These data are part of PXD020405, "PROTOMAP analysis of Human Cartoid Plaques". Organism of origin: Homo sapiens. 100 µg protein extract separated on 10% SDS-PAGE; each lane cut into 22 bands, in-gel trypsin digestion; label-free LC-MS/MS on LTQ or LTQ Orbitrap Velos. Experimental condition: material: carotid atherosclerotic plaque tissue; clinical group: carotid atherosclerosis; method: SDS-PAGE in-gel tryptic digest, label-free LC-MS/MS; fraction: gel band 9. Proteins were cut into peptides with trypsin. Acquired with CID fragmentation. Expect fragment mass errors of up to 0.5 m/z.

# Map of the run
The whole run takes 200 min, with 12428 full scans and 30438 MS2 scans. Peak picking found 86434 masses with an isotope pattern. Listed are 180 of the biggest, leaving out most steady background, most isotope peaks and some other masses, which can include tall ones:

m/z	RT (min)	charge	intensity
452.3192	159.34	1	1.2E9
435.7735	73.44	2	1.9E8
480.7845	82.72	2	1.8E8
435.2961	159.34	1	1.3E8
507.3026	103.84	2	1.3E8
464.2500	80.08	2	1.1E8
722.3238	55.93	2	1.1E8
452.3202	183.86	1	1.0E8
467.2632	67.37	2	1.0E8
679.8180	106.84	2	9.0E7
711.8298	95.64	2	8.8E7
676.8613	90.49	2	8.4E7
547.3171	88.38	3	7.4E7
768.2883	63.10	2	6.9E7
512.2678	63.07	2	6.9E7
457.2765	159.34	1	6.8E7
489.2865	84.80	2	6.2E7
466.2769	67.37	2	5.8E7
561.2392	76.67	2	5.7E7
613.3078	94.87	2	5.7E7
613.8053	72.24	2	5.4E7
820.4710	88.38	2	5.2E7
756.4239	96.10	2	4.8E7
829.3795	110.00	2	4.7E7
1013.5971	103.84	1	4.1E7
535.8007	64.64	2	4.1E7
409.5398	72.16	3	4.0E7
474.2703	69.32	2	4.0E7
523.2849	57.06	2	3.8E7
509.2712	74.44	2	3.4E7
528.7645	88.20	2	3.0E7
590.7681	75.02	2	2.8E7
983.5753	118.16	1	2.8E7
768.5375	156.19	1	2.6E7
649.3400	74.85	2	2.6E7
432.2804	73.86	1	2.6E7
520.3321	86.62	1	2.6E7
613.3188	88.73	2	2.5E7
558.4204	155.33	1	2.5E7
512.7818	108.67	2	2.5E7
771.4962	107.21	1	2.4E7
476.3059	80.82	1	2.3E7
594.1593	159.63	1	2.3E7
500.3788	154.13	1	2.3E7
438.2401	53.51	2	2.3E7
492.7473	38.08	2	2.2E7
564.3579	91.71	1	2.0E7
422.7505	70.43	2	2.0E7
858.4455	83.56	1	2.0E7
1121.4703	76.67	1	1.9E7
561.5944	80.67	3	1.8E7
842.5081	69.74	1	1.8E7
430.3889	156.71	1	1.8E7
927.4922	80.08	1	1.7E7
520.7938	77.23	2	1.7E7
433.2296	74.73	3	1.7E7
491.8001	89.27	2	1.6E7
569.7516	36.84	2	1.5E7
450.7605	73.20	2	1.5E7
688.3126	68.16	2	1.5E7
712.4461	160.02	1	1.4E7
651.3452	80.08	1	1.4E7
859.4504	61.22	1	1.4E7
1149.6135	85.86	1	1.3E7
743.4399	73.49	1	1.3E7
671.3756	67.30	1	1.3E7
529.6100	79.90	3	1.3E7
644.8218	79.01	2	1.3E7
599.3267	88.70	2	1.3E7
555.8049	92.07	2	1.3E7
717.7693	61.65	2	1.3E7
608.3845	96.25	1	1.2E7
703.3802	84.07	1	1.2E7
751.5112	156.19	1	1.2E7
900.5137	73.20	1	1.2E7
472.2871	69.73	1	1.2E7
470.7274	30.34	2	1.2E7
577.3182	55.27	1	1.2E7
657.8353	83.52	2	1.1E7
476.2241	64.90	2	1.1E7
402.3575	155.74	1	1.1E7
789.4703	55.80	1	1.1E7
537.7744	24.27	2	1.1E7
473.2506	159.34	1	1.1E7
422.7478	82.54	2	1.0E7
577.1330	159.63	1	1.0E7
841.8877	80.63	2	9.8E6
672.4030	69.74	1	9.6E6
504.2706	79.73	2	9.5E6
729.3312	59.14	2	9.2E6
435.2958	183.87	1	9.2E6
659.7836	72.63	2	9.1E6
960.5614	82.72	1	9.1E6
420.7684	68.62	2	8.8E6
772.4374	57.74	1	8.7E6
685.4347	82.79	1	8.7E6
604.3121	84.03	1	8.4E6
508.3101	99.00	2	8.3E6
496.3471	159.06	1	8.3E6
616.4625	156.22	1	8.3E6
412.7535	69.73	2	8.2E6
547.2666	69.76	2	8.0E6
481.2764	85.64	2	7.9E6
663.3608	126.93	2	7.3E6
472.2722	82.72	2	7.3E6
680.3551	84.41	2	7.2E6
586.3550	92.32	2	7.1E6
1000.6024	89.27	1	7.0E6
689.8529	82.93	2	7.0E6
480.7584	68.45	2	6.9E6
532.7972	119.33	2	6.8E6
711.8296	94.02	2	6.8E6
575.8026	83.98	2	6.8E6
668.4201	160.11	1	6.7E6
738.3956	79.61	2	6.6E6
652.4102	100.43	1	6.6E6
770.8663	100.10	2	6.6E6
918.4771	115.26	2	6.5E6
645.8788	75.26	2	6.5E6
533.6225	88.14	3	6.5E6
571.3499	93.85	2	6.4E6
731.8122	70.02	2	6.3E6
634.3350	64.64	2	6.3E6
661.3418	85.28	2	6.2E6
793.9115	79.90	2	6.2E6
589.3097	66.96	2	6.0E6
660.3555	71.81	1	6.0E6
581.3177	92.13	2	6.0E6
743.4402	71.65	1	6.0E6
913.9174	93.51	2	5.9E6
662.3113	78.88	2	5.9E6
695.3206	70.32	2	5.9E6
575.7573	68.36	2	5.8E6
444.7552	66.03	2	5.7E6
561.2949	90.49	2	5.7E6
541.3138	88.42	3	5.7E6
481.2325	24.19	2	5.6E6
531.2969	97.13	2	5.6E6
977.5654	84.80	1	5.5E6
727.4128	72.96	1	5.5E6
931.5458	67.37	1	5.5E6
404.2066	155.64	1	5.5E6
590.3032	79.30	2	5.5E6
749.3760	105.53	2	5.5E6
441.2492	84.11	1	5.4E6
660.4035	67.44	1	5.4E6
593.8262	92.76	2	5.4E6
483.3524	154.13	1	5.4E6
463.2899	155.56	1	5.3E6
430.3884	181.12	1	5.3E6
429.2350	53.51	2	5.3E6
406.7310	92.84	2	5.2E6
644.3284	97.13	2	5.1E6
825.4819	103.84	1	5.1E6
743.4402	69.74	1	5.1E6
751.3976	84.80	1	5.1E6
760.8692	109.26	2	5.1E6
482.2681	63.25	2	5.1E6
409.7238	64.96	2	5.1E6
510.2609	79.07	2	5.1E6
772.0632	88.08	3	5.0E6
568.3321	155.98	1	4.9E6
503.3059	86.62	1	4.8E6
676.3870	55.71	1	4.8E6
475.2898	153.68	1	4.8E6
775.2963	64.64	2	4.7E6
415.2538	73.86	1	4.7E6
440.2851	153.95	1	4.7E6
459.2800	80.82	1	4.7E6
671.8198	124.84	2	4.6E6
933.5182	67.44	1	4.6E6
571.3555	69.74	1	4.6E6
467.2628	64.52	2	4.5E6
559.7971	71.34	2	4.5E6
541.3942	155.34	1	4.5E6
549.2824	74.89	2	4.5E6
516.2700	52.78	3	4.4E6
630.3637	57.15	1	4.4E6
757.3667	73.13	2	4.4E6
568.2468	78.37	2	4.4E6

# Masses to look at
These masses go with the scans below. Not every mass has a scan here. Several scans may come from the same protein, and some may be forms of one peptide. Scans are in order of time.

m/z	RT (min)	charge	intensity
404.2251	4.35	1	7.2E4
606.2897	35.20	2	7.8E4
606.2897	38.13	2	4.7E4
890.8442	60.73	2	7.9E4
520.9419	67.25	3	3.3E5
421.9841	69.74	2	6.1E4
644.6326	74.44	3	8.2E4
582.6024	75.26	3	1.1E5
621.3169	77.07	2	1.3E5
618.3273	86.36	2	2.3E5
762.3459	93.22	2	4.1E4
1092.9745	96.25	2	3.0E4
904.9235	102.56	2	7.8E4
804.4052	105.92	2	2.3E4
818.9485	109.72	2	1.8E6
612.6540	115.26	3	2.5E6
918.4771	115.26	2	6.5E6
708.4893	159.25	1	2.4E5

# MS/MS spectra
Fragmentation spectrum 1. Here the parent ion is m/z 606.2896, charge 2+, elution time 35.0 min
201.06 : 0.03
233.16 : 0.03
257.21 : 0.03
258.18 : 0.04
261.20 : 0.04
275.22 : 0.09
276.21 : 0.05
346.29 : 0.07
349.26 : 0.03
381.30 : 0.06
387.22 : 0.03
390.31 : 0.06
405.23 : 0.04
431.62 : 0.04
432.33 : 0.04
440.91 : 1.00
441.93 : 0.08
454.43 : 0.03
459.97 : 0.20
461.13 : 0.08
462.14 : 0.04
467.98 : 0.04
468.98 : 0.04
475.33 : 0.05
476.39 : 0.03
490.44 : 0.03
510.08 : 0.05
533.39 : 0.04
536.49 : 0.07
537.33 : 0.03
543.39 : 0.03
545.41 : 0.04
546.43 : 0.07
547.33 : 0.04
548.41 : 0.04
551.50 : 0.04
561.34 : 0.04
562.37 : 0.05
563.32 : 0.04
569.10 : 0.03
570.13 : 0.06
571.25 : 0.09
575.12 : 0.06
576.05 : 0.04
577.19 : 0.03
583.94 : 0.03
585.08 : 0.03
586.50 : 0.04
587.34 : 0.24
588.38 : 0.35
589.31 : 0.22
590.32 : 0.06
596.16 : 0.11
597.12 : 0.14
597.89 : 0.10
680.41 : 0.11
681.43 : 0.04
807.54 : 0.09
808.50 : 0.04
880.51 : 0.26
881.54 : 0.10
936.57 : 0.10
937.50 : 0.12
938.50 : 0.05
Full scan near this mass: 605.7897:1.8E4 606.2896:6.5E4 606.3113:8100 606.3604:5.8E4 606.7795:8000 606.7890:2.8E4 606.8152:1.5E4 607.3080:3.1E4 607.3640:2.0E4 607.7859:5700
ID: EFQKAM(+15.99)EGQK
Estimated confidence: confident, 98%
Protein: Ryanodine receptor 3 (RYR3, Q15413)
Identified fragments:
257.21,y2-H2O
258.18,y2-NH3
275.22,y2
387.22,b3-H2O
405.23,b3
440.91,b7++
533.39,b4
586.50,b5-H2O
587.34,b5-NH3
597.12,precursor-H2O++
807.54,y7
808.50,y7 13C
880.51,b7
881.54,b7 13C
937.50,b8
938.50,b8 13C

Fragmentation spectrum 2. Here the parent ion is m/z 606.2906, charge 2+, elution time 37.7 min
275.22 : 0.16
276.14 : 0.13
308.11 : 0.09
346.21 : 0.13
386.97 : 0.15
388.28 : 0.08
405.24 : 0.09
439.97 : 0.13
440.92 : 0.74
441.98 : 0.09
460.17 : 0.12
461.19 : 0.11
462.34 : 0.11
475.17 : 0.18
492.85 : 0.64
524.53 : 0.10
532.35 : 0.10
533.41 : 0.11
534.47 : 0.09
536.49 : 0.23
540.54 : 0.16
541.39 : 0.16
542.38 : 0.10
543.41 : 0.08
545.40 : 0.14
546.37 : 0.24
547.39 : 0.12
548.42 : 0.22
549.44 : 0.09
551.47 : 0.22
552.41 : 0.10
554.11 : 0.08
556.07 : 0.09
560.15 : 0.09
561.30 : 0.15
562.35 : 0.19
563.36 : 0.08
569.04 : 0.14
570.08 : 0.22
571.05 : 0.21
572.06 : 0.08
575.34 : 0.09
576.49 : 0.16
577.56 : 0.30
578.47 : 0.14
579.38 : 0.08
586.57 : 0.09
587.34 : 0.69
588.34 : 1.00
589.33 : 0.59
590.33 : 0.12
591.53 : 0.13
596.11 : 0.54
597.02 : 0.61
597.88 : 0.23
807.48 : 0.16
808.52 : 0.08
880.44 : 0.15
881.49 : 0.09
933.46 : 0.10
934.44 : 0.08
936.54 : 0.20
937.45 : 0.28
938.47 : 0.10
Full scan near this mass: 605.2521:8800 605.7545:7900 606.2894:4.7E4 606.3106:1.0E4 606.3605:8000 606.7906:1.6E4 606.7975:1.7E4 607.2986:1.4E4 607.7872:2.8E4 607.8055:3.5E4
The same precursor as scan 1, but 3 min later. Recurring here: that scan's b3, b4, b7, b7++, b8, y2 and y7.
ID: EFQKAM(+15.99)EGQK
Estimated confidence: confident, 98%
Protein: Ryanodine receptor 3 (RYR3, Q15413)
Identified fragments:
275.22,y2
388.28,b3-NH3
405.24,b3
440.92,b7++
533.41,b4
587.34,b5-NH3
597.02,precursor-H2O++
807.48,y7
808.52,y7 13C
880.44,b7
881.49,b7 13C
937.45,b8
938.47,b8 13C

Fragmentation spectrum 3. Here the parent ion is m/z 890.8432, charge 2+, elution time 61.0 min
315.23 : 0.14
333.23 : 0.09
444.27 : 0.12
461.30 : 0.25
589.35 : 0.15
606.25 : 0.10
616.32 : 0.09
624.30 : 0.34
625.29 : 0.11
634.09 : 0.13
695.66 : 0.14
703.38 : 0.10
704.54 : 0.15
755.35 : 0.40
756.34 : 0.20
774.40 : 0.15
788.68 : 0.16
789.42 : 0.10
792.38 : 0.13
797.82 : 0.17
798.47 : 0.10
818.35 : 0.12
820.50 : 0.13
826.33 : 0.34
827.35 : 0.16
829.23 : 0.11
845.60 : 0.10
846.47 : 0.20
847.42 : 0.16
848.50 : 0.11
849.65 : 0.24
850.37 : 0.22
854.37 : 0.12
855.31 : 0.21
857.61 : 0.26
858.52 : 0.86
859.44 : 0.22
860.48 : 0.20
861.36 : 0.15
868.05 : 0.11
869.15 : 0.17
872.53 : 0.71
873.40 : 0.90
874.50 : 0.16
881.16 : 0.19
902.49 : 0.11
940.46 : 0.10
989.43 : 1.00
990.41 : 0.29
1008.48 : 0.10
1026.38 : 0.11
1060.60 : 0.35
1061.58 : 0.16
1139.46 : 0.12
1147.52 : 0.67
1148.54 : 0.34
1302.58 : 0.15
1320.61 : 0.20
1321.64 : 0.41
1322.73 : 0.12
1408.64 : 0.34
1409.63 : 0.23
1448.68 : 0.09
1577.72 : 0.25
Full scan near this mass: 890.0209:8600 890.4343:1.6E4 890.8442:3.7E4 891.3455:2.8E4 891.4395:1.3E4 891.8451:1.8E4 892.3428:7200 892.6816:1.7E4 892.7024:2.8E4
ID: ADGESC(+71.04)SASM(+15.99)MYQEGK
Estimated confidence: likely, 75%
Protein: Antithrombin-III (SERPINC1, P01008), if the peptide is right
Identified fragments:
315.23,y3-H2O
333.23,y3
444.27,y4-NH3
461.30,y4
606.25,a6
616.32,b6-H2O
624.30,y5
625.29,y5 13C
703.38,b7-H2O
755.35,y6
756.34,y6 13C
774.40,b8-H2O
792.38,b8
797.82,y14++
855.31,y15++
902.49,y7
989.43,y8
990.41,y8 13C
1008.48,b10-H2O
1026.38,b10
1060.60,y9
1061.58,y9 13C
1139.46,b11-H2O
1147.52,y10
1148.54,y10 13C
1302.58,b12-H2O
1320.61,b12
1321.64,y11
1322.73,y11 13C
1408.64,y12
1409.63,y12 13C
1448.68,b13
1577.72,b14

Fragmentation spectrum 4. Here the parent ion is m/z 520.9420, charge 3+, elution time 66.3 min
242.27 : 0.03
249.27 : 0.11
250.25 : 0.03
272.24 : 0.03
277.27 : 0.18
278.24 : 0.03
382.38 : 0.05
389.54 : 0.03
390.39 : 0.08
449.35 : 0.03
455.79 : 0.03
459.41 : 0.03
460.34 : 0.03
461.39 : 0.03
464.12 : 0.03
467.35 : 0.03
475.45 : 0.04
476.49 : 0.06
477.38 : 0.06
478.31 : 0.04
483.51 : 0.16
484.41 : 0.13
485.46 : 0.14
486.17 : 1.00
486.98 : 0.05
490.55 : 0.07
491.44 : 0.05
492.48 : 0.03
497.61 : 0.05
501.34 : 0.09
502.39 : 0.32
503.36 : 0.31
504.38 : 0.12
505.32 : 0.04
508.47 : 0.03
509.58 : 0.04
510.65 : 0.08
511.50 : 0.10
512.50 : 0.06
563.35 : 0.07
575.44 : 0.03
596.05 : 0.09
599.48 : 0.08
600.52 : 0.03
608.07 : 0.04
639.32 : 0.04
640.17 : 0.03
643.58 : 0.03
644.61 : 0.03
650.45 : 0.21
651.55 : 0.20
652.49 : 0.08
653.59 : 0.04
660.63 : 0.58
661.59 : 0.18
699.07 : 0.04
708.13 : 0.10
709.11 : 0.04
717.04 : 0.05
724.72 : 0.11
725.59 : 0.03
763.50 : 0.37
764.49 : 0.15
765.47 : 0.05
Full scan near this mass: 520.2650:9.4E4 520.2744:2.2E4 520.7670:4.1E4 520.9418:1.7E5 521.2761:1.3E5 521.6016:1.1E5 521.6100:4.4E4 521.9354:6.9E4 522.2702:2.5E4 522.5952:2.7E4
ID: LKEC(+57.02)C(+57.02)E(+14.02)KPLLEK
Estimated confidence: possible, 50%
Alternative assignments: LKE(+14.02)C(+57.02)C(+57.02)EKPLLEK (unlikely, 25%); LKEC(+57.02)C(+57.02)EK(+14.02)PLLEK (unlikely, 10%)
The peaks do not settle the modification site.
Protein: Albumin (ALB, P02768)
Identified fragments under the best match:
242.27,b2
483.51,y11+++
502.39,y4
596.05,y9++
599.48,y5
600.52,y5 13C
660.63,y10++
708.13,b11++
724.72,y11++

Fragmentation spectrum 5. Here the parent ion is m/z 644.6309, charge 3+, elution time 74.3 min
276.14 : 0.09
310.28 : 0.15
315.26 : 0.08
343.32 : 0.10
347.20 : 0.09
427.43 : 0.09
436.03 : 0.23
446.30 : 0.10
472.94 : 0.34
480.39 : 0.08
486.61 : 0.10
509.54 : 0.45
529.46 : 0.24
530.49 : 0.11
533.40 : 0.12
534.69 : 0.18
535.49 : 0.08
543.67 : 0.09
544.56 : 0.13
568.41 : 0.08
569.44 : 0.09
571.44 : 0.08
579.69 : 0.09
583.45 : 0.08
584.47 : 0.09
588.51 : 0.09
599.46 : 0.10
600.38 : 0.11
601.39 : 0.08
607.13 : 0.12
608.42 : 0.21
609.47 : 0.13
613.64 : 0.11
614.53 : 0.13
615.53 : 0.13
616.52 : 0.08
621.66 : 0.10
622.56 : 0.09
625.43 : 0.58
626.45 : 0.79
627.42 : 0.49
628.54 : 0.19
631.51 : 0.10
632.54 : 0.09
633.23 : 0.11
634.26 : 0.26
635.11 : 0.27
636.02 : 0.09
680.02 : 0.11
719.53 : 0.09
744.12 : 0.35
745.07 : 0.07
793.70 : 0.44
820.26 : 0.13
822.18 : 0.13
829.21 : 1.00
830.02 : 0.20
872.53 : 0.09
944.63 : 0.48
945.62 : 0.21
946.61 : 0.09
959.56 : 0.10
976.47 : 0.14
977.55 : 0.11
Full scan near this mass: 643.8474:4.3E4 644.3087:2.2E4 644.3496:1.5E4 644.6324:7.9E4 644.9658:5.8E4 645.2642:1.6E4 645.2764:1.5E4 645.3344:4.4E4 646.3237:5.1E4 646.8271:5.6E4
ID: DC(+57.02)AVK(+14.02)PC(+57.02)QSDEVPDGIK
Estimated confidence: possible, 55%
Alternative assignments: DC(+57.02)AVKPC(+57.02)QSD(+14.02)EVPDGIK (unlikely, 20%); DC(+57.02)AVKPC(+57.02)QSDE(+14.02)VPDGIK (unlikely, 15%)
The peaks do not settle the modification site.
Protein: ERO1-like protein alpha (ERO1A, Q96HE7)
Identified fragments under the best match:
276.14,b2
343.32,b6++
347.20,b3
446.30,b4
480.39,y9++
529.46,y5 or y14+++
544.56,y10++
571.44,b5-NH3
588.51,b10++ or b5
744.12,y13++
793.70,y14++
829.21,y15++
872.53,y8
959.56,y9

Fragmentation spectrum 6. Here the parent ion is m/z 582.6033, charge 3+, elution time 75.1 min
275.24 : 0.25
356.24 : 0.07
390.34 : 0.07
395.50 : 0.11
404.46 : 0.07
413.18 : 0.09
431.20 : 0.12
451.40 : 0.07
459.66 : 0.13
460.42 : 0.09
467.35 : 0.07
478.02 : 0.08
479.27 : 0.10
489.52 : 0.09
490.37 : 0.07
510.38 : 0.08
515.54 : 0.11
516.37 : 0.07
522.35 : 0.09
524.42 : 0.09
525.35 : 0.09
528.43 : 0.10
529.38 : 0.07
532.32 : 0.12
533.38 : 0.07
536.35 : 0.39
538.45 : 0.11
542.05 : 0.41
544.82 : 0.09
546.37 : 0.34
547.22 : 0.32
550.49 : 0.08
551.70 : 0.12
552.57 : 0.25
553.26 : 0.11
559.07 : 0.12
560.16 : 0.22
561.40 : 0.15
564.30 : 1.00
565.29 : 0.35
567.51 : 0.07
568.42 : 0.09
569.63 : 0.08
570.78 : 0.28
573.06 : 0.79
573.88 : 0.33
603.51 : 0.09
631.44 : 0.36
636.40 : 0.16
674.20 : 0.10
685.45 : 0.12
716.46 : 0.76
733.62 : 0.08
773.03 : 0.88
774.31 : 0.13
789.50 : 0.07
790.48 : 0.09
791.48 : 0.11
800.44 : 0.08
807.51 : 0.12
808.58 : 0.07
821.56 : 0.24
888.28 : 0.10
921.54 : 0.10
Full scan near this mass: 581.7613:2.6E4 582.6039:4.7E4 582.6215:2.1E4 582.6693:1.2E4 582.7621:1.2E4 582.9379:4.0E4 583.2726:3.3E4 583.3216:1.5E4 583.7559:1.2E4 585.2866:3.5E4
ID: NSLC(+71.04)IENSC(+57.02)IAAHDK
Estimated confidence: unlikely, 30%
Protein: Transforming growth factor-beta-induced protein ig-h3 (TGFBI, Q15582), if the peptide is right
Identified fragments:
451.40,y8++
544.82,y14+++
573.06,y10++
603.51,b10++
636.40,y6-H2O
716.46,y12++
773.03,y13++
791.48,b14-H2O++
800.44,b14++

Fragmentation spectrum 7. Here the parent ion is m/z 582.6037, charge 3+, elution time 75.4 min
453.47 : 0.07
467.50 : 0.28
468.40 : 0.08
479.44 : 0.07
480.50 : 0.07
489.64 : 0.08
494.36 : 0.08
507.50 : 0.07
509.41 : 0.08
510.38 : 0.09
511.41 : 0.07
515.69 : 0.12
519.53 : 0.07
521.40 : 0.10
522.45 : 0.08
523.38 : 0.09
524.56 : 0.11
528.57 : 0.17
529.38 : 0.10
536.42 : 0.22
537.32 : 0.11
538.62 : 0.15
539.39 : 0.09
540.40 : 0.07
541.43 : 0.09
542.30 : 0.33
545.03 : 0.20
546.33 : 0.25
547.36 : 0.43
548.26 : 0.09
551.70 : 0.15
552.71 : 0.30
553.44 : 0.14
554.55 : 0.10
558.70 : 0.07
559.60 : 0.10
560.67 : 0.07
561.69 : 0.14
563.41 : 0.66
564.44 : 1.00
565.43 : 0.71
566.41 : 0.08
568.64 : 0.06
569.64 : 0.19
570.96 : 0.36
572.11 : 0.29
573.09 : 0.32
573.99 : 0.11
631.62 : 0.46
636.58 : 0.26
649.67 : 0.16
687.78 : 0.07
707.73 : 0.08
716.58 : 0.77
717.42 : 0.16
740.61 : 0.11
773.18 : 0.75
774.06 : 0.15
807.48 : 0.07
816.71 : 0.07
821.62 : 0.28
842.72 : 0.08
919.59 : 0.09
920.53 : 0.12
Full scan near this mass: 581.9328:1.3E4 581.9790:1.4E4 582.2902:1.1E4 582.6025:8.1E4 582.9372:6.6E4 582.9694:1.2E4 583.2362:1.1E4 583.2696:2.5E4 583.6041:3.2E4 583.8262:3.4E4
ID: NSLC(+57.02)IENSC(+71.04)IAAHDK
Estimated confidence: unlikely, 25%
Protein: Transforming growth factor-beta-induced protein ig-h3 (TGFBI, Q15582), if the peptide is right
Identified fragments:
515.69,y9++ or y13+++
541.43,y5
636.58,y11++
716.58,y12++
773.18,y13++

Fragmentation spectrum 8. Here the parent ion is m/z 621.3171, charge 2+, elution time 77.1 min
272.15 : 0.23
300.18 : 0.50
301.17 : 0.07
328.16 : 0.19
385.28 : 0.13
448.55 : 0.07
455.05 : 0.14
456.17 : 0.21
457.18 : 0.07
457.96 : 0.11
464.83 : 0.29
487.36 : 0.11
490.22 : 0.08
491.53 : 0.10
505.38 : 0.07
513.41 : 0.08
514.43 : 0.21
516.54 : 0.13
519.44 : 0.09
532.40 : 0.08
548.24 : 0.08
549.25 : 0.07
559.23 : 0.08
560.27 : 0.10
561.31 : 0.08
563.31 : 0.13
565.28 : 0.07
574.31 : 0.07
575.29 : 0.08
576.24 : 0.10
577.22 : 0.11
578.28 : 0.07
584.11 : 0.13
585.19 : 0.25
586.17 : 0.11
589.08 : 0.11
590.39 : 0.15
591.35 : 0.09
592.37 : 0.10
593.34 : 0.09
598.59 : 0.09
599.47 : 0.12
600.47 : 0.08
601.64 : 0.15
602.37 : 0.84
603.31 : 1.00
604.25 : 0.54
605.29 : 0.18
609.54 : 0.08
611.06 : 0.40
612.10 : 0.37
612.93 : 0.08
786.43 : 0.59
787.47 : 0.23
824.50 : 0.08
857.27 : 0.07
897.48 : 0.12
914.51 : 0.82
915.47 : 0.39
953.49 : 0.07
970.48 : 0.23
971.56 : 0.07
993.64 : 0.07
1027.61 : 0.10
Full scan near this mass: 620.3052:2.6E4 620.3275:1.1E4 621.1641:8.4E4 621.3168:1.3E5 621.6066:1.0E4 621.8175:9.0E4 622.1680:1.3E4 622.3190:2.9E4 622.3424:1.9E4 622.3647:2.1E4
ID: (+27.99)-WLQGSQELPR
Estimated confidence: probable, 90%
Protein: Immunoglobulin heavy constant alpha 1 (IGHA1, P01876) (or a close relative)
Identified fragments:
272.15,y2
300.18,a2
328.16,b2
385.28,y3
456.17,b3
457.18,b3 13C
457.96,y8++
505.38,y9-H2O++
513.41,b4
514.43,y4 or y9++
786.43,y7
787.47,y7 13C
857.27,b7
897.48,y8-NH3
914.51,y8
915.47,y8 13C
953.49,b8-NH3
970.48,b8
971.56,b8 13C
1027.61,y9

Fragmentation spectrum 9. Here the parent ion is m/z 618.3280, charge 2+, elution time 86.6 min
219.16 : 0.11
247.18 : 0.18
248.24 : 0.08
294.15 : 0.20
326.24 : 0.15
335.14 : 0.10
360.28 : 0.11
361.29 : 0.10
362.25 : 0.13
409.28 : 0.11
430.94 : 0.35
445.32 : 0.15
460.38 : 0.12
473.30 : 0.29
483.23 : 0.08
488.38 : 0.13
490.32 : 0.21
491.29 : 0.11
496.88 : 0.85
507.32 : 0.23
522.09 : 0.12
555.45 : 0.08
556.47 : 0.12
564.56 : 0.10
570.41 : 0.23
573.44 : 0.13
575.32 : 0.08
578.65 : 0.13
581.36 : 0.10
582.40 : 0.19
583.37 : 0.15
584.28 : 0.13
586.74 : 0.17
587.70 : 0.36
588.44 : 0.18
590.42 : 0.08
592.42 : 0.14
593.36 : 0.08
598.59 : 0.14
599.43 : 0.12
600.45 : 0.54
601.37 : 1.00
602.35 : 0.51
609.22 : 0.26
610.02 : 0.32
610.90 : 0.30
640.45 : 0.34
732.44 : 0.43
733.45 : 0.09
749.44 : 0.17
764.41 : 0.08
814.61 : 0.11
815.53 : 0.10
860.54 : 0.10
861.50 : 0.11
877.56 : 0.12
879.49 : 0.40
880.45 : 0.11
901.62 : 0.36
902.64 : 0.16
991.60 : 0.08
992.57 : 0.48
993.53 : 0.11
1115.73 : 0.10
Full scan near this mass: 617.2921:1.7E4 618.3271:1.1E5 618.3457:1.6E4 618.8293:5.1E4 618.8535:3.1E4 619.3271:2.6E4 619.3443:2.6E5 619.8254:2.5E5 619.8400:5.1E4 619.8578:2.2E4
ID: C(+57.02)C(+71.04)SGAIIVLTK
Estimated confidence: possible, 40%
Protein: Pyruvate kinase PKM (PKM, P14618), if the peptide is right
Identified fragments:
335.14,b2
460.38,y4
573.44,y5
609.22,precursor-H2O++
814.61,y8
901.62,y9
902.64,y9 13C

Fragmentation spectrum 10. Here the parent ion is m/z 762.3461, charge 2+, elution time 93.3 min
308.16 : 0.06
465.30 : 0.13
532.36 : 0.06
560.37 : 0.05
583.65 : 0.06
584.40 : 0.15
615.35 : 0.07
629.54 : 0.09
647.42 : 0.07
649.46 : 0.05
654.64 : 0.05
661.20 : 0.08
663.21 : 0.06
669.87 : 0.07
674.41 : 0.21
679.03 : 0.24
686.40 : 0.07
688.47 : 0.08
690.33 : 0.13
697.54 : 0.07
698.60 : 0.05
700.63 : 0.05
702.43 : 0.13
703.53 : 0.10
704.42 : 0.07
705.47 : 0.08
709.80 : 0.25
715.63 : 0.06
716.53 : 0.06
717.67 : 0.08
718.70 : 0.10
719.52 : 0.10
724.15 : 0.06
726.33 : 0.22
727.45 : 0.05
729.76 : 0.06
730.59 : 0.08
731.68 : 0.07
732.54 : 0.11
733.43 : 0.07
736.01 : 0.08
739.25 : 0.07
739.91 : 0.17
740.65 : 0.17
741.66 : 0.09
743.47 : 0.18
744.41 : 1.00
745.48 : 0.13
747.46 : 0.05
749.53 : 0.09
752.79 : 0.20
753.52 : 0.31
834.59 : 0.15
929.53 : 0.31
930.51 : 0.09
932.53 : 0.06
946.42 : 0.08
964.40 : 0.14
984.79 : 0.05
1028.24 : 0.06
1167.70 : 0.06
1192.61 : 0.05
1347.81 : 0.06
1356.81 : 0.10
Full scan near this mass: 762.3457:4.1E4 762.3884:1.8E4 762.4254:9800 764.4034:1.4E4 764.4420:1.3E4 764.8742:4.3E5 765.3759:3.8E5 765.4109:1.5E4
ID: AFLEVNEEGSEAAAS
Estimated confidence: likely, 75%
Protein: Antithrombin-III (SERPINC1, P01008), if the peptide is right
Identified fragments:
532.36,a5
560.37,b5
674.41,b6
753.52,precursor-H2O++
932.53,b8
946.42,y10-H2O
964.40,y10
1192.61,y12

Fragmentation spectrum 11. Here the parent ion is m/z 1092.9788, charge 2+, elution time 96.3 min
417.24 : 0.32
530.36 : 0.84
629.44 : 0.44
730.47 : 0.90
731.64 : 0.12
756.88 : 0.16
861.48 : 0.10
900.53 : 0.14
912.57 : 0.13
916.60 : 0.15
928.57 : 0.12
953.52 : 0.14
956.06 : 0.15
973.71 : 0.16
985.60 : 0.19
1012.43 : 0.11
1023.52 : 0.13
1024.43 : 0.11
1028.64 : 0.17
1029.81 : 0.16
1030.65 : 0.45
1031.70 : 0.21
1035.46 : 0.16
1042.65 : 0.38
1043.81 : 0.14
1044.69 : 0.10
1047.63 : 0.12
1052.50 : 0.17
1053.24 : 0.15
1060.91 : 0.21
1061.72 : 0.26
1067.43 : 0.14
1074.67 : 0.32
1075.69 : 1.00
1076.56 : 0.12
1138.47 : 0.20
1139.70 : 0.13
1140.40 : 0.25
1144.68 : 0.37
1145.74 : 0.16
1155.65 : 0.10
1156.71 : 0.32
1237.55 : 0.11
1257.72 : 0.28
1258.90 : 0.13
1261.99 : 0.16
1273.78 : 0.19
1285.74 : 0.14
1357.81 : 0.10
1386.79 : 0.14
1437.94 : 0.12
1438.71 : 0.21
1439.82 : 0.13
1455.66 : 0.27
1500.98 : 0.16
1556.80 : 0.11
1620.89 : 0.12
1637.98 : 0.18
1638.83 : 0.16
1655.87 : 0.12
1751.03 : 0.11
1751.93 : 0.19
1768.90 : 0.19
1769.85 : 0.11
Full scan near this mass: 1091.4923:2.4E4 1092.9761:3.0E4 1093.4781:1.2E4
ID: (+27.99)-VYC(+57.02)DMNTENGGWTVIQNR
Estimated confidence: likely, 75%
Protein: Fibrinogen beta chain (FGB, P02675), if the peptide is right
Identified fragments:
417.24,y3
530.36,y4
629.44,y5
730.47,y6
731.64,y6 13C
916.60,y7
973.71,y8
1023.52,b8-H2O
1030.65,y9
1031.70,y9 13C
1138.47,b9-NH3
1144.68,y10
1145.74,y10 13C
1273.78,y11
1455.66,b12
1556.80,b13
1655.87,b14
1768.90,b15
1769.85,b15 13C

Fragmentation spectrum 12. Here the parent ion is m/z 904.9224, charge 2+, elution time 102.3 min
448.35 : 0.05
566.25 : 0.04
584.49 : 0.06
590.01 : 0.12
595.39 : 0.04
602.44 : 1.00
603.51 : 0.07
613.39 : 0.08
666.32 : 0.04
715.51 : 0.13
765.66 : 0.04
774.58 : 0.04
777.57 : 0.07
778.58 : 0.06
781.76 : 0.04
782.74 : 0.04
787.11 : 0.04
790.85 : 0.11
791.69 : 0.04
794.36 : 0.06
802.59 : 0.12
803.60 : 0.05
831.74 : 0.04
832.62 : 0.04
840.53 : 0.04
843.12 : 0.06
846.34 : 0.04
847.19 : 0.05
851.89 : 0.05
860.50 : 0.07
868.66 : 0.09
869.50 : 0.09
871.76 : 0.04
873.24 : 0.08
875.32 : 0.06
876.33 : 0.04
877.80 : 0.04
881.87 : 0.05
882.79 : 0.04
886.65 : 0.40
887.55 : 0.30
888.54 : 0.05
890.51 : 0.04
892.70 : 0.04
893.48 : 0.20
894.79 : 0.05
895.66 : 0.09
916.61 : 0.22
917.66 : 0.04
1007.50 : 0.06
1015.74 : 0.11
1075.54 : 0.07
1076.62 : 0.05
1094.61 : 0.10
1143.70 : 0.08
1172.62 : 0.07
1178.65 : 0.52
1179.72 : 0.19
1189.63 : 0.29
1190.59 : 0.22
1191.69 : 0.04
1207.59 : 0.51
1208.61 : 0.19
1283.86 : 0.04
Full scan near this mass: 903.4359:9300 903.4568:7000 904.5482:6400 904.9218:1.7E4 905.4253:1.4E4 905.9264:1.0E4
ID: no reliable match

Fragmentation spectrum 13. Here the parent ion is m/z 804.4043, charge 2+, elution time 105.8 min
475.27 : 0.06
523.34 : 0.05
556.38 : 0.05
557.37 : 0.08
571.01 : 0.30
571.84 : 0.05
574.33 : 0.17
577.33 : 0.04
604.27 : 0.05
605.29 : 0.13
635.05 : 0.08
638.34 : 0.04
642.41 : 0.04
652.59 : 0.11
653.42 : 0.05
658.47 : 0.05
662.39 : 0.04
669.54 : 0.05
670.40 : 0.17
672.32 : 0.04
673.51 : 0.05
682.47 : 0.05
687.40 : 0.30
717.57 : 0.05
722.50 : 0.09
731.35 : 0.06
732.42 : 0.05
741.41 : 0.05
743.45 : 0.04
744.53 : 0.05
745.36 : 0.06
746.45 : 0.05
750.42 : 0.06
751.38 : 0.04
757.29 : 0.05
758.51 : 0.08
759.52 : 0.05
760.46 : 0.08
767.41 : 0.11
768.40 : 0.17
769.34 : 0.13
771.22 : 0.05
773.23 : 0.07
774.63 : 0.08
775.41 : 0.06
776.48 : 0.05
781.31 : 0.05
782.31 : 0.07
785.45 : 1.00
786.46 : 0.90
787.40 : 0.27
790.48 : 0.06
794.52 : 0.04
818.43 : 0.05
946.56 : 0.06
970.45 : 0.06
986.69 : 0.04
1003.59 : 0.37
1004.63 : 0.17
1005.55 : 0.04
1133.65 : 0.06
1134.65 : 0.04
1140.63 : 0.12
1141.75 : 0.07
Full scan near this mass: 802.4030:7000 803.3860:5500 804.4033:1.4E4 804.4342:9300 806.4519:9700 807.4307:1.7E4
ID: (+27.99)-YLYHGQTLETLGGK
Estimated confidence: likely, 80%
Protein: Transforming growth factor-beta-induced protein ig-h3 (TGFBI, Q15582), if the peptide is right
Identified fragments:
475.27,y5
571.01,y11++
577.33,a4
605.29,b4
652.59,y12++
662.39,b5
790.48,b6
818.43,y8
946.56,y9
1003.59,y10
1004.63,y10 13C
1133.65,b9
1134.65,b9 13C
1140.63,y11
1141.75,y11 13C

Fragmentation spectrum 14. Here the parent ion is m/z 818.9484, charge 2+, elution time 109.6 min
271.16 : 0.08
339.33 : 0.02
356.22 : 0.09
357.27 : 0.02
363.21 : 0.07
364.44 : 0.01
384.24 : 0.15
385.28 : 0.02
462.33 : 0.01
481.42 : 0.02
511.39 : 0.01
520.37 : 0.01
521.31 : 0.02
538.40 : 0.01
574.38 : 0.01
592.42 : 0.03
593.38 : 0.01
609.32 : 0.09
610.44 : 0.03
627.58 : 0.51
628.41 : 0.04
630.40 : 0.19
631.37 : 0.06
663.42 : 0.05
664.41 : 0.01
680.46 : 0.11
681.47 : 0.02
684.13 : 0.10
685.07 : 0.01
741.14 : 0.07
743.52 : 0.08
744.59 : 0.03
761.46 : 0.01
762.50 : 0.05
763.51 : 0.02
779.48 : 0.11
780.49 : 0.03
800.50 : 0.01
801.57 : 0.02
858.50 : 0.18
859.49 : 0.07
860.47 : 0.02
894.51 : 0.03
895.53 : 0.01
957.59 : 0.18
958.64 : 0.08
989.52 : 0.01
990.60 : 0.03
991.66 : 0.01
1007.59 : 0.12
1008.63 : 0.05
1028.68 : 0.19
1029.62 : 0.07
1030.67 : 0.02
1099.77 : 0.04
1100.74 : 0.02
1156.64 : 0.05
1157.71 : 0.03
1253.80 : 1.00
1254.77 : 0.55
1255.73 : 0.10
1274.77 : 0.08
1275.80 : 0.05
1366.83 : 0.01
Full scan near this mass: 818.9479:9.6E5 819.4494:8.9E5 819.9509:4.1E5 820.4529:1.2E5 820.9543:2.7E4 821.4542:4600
ID: GVNLPGAAVDLPAVSEK
Estimated confidence: confident, 99%
Protein: Pyruvate kinase PKM (PKM, P14618)
Identified fragments:
271.16,b3
356.22,a4
363.21,y3
384.24,b4
385.28,b4 13C
462.33,y4
592.42,b7-NH3
593.38,b7-NH3 13C
609.32,b7
610.44,b7 13C
627.58,y13++
630.40,y6
631.37,y6 13C
663.42,b8-NH3
664.41,b8-NH3 13C
680.46,b8
681.47,b8 13C
684.13,y14++
741.14,y15++
743.52,y7
744.59,y7 13C
762.50,b9-NH3
763.51,b9-NH3 13C
779.48,b9
780.49,b9 13C
858.50,y8
859.49,y8 13C
894.51,b10
895.53,b10 13C
957.59,y9
958.64,y9 13C
990.60,b11-NH3
991.66,b11-NH3 13C
1007.59,b11
1008.63,b11 13C
1028.68,y10
1029.62,y10 13C
1099.77,y11
1100.74,y11 13C
1156.64,y12
1253.80,y13
1254.77,y13 13C
1274.77,b14
1275.80,b14 13C

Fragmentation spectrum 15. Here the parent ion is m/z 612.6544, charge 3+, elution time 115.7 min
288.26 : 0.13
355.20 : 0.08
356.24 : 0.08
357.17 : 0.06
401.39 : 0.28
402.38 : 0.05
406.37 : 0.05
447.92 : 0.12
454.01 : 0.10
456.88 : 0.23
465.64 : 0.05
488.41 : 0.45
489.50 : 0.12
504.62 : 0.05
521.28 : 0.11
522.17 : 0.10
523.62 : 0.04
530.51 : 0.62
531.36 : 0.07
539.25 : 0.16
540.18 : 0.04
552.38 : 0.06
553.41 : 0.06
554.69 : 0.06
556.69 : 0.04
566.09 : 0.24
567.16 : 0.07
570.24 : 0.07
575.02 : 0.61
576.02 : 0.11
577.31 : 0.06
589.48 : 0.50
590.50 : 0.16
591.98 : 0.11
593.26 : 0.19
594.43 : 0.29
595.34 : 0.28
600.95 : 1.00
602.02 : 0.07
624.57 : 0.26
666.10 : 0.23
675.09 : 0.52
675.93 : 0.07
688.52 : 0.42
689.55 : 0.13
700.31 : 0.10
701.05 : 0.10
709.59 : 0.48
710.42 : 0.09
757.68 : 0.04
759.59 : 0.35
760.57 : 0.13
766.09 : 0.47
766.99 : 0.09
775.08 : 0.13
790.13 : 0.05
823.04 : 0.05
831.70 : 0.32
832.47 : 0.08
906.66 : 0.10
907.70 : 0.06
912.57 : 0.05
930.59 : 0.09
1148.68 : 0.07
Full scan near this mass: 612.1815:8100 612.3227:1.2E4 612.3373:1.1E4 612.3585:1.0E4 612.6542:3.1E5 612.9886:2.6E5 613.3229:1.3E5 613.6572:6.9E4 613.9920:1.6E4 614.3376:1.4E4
ID: QEPSQGTTTFAVTSILR
Estimated confidence: confident, 99%
Protein: Immunoglobulin heavy constant alpha 1 (IGHA1, P01876)
Identified fragments:
288.26,y2
355.20,b3
401.39,y3
402.38,y3 13C
406.37,b8-H2O++
454.01,y8++
456.88,b9-H2O++
488.41,y4
489.50,y4 13C
504.62,y9++
530.51,b10-H2O++
539.25,b10++
552.38,b5-H2O
566.09,b11-H2O++
570.24,b5
575.02,b11++
589.48,y5
590.50,y5 13C
624.57,b12++
666.10,b13-H2O++
675.09,b13++
688.52,y6
689.55,y6 13C
709.59,b14-H2O++
759.59,y7
760.57,y7 13C
766.09,b15-H2O++
775.08,b15++
790.13,y15++
831.70,b16++
906.66,y8
907.70,y8 13C
912.57,b9-H2O
930.59,b9
1148.68,b11

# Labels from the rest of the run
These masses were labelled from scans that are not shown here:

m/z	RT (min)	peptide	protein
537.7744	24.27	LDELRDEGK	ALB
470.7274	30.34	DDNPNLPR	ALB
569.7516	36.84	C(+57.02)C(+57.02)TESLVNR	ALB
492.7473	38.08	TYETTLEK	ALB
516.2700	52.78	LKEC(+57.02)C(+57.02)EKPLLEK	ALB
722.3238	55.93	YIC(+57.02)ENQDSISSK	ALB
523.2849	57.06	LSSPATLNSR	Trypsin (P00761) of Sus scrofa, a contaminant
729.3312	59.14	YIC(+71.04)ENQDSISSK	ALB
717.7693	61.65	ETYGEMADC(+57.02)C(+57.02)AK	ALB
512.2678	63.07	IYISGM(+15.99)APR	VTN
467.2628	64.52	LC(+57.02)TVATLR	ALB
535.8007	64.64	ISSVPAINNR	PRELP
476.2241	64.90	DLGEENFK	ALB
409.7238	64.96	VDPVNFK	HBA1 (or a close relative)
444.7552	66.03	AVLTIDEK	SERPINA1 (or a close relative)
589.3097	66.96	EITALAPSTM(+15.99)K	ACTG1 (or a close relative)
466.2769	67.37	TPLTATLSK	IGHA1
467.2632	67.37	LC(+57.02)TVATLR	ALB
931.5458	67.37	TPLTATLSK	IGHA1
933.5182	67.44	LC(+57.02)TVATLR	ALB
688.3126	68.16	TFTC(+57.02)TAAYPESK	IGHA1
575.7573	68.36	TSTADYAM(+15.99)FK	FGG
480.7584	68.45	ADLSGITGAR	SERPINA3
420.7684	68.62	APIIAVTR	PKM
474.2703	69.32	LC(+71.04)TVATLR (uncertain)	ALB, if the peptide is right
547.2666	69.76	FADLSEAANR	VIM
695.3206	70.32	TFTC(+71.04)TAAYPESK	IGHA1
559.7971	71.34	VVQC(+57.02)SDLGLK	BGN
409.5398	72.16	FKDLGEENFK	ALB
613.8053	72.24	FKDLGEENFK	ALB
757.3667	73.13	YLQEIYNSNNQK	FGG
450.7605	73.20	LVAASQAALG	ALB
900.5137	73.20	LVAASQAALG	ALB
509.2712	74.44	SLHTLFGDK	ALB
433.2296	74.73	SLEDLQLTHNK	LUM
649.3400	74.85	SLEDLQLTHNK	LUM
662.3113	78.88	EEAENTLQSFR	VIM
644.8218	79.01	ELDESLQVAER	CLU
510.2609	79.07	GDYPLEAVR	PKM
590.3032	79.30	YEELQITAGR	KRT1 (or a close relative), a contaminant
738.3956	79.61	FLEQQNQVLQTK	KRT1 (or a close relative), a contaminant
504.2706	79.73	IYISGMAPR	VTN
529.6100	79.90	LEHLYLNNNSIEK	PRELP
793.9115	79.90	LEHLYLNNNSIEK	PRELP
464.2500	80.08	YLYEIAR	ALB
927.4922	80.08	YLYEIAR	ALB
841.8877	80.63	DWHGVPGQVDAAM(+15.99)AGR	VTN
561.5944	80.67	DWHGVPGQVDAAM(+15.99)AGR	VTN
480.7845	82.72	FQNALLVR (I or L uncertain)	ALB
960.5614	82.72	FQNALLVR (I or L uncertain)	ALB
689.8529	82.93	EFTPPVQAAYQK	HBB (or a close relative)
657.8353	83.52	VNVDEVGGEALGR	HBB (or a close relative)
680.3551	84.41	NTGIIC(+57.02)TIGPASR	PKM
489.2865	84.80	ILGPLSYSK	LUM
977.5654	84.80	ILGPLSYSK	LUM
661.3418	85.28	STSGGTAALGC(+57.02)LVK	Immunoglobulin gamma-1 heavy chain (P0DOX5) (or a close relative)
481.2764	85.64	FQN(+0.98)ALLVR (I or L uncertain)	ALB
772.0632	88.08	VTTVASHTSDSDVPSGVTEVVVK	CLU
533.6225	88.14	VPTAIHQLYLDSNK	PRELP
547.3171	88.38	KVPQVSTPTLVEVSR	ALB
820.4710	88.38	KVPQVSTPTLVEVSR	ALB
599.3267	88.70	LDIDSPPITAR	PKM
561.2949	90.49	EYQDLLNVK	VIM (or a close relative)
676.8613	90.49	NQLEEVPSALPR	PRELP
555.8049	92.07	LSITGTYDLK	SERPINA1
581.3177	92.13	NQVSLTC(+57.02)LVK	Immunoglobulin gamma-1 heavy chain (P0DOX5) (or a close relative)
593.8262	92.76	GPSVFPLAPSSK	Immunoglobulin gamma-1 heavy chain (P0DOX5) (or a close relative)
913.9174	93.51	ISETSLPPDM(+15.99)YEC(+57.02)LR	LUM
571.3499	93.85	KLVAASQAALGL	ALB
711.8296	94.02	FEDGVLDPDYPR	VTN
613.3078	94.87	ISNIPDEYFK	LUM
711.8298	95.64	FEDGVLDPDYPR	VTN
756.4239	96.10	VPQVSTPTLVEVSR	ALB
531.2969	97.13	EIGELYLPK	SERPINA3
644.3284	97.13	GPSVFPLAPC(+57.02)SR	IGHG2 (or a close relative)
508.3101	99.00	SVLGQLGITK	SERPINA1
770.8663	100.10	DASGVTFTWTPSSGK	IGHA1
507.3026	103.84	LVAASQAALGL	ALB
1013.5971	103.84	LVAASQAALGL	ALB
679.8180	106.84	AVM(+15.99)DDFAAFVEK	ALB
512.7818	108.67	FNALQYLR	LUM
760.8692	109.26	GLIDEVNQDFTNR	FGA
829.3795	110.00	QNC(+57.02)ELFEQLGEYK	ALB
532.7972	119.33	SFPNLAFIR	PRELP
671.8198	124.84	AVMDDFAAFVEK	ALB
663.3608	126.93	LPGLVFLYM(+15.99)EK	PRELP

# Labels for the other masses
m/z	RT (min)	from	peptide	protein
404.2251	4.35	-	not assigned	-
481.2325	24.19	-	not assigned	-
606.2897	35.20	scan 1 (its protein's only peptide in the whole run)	EFQKAM(+15.99)EGQK	RYR3 (rests on one peptide)
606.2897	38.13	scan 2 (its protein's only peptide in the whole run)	EFQKAM(+15.99)EGQK	RYR3 (rests on one peptide)
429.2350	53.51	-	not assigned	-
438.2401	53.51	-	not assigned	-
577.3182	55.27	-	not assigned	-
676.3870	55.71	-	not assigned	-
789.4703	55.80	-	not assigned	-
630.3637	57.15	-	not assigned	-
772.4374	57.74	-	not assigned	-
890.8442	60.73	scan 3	ADGESC(+71.04)SASM(+15.99)MYQEGK (uncertain)	SERPINC1, if the peptide is right
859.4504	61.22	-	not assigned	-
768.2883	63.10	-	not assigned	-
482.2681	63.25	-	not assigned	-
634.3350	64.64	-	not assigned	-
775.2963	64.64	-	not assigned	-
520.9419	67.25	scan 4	LKEC(+57.02)C(+57.02)E(+14.02)KPLLEK (site uncertain)	ALB
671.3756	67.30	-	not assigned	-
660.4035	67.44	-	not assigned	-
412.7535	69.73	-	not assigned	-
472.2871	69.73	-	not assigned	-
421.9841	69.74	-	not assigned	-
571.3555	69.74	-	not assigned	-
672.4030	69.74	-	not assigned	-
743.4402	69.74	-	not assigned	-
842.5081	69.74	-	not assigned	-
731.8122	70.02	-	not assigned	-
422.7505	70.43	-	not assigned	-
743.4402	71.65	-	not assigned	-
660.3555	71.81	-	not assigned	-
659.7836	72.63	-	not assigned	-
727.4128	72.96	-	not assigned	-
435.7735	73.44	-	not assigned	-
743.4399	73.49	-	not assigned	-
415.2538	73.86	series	probably a PEG-type polymer or detergent, in a series 44.026 Da apart in neutral mass	-
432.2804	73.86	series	probably a PEG-type polymer or detergent, in a series 44.026 Da apart in neutral mass	-
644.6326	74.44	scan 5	DC(+57.02)AVK(+14.02)PC(+57.02)QSDEVPDGIK (site uncertain)	ERO1A
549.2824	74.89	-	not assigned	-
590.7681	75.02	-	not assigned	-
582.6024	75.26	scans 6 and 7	NSLC(+71.04)IENSC(+57.02)IAAHDK (only a guess)	TGFBI, if the peptide is right
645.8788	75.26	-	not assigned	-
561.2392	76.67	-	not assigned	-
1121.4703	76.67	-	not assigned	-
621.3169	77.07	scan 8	(+27.99)-WLQGSQELPR	IGHA1 (or a close relative)
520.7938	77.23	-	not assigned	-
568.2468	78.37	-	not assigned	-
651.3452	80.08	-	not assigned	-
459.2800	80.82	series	probably a PEG-type polymer or detergent, in a series 44.026 Da apart in neutral mass	-
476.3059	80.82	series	probably a PEG-type polymer or detergent, in a series 44.026 Da apart in neutral mass	-
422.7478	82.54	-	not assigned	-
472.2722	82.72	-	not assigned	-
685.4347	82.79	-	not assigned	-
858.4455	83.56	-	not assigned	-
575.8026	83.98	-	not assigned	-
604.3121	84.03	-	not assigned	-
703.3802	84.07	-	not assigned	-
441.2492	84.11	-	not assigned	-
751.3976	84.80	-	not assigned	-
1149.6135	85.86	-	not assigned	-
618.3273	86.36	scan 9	C(+57.02)C(+71.04)SGAIIVLTK (only a guess)	PKM, if the peptide is right
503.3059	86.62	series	probably a PEG-type polymer or detergent, in a series 44.026 Da apart in neutral mass	-
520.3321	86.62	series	probably a PEG-type polymer or detergent, in a series 44.026 Da apart in neutral mass	-
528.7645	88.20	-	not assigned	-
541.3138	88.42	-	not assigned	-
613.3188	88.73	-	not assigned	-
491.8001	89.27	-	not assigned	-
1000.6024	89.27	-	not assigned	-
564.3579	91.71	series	probably a PEG-type polymer or detergent, in a series 44.026 Da apart in neutral mass	-
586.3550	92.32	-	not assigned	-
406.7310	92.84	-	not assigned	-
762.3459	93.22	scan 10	AFLEVNEEGSEAAAS (uncertain)	SERPINC1, if the peptide is right
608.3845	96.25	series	probably a PEG-type polymer or detergent, in a series 44.026 Da apart in neutral mass	-
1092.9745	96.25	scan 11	(+27.99)-VYC(+57.02)DMNTENGGWTVIQNR (uncertain)	FGB, if the peptide is right
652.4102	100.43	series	probably a PEG-type polymer or detergent, in a series 44.026 Da apart in neutral mass	-
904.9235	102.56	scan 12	not assigned	-
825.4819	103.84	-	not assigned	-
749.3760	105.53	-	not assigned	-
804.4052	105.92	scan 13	(+27.99)-YLYHGQTLETLGGK (uncertain)	TGFBI, if the peptide is right
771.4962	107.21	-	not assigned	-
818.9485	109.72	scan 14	GVNLPGAAVDLPAVSEK	PKM
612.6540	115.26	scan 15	QEPSQGTTTFAVTSILR	IGHA1
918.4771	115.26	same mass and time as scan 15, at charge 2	QEPSQGTTTFAVTSILR	IGHA1
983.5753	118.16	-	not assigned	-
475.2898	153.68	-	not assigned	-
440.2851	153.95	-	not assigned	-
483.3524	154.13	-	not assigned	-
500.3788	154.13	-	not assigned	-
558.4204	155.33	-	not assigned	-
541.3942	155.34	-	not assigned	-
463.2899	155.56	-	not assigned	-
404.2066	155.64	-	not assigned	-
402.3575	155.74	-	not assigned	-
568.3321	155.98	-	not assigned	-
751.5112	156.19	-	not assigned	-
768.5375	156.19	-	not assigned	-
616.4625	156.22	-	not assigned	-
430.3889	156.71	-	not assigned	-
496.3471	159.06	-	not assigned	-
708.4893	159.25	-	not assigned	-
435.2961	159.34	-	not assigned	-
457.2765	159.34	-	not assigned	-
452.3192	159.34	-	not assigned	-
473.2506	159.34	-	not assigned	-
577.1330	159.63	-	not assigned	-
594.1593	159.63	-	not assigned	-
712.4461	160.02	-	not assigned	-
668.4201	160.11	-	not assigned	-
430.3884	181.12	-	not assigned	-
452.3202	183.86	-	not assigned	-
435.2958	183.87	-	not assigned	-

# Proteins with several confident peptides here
- Scans 8 and 15: 2 peptides of Immunoglobulin heavy constant alpha 1 (IGHA1, P01876). These scans cover residues 264-273 and 283-299 of its 398 residues. 1 of the peptides could also come from a close relative.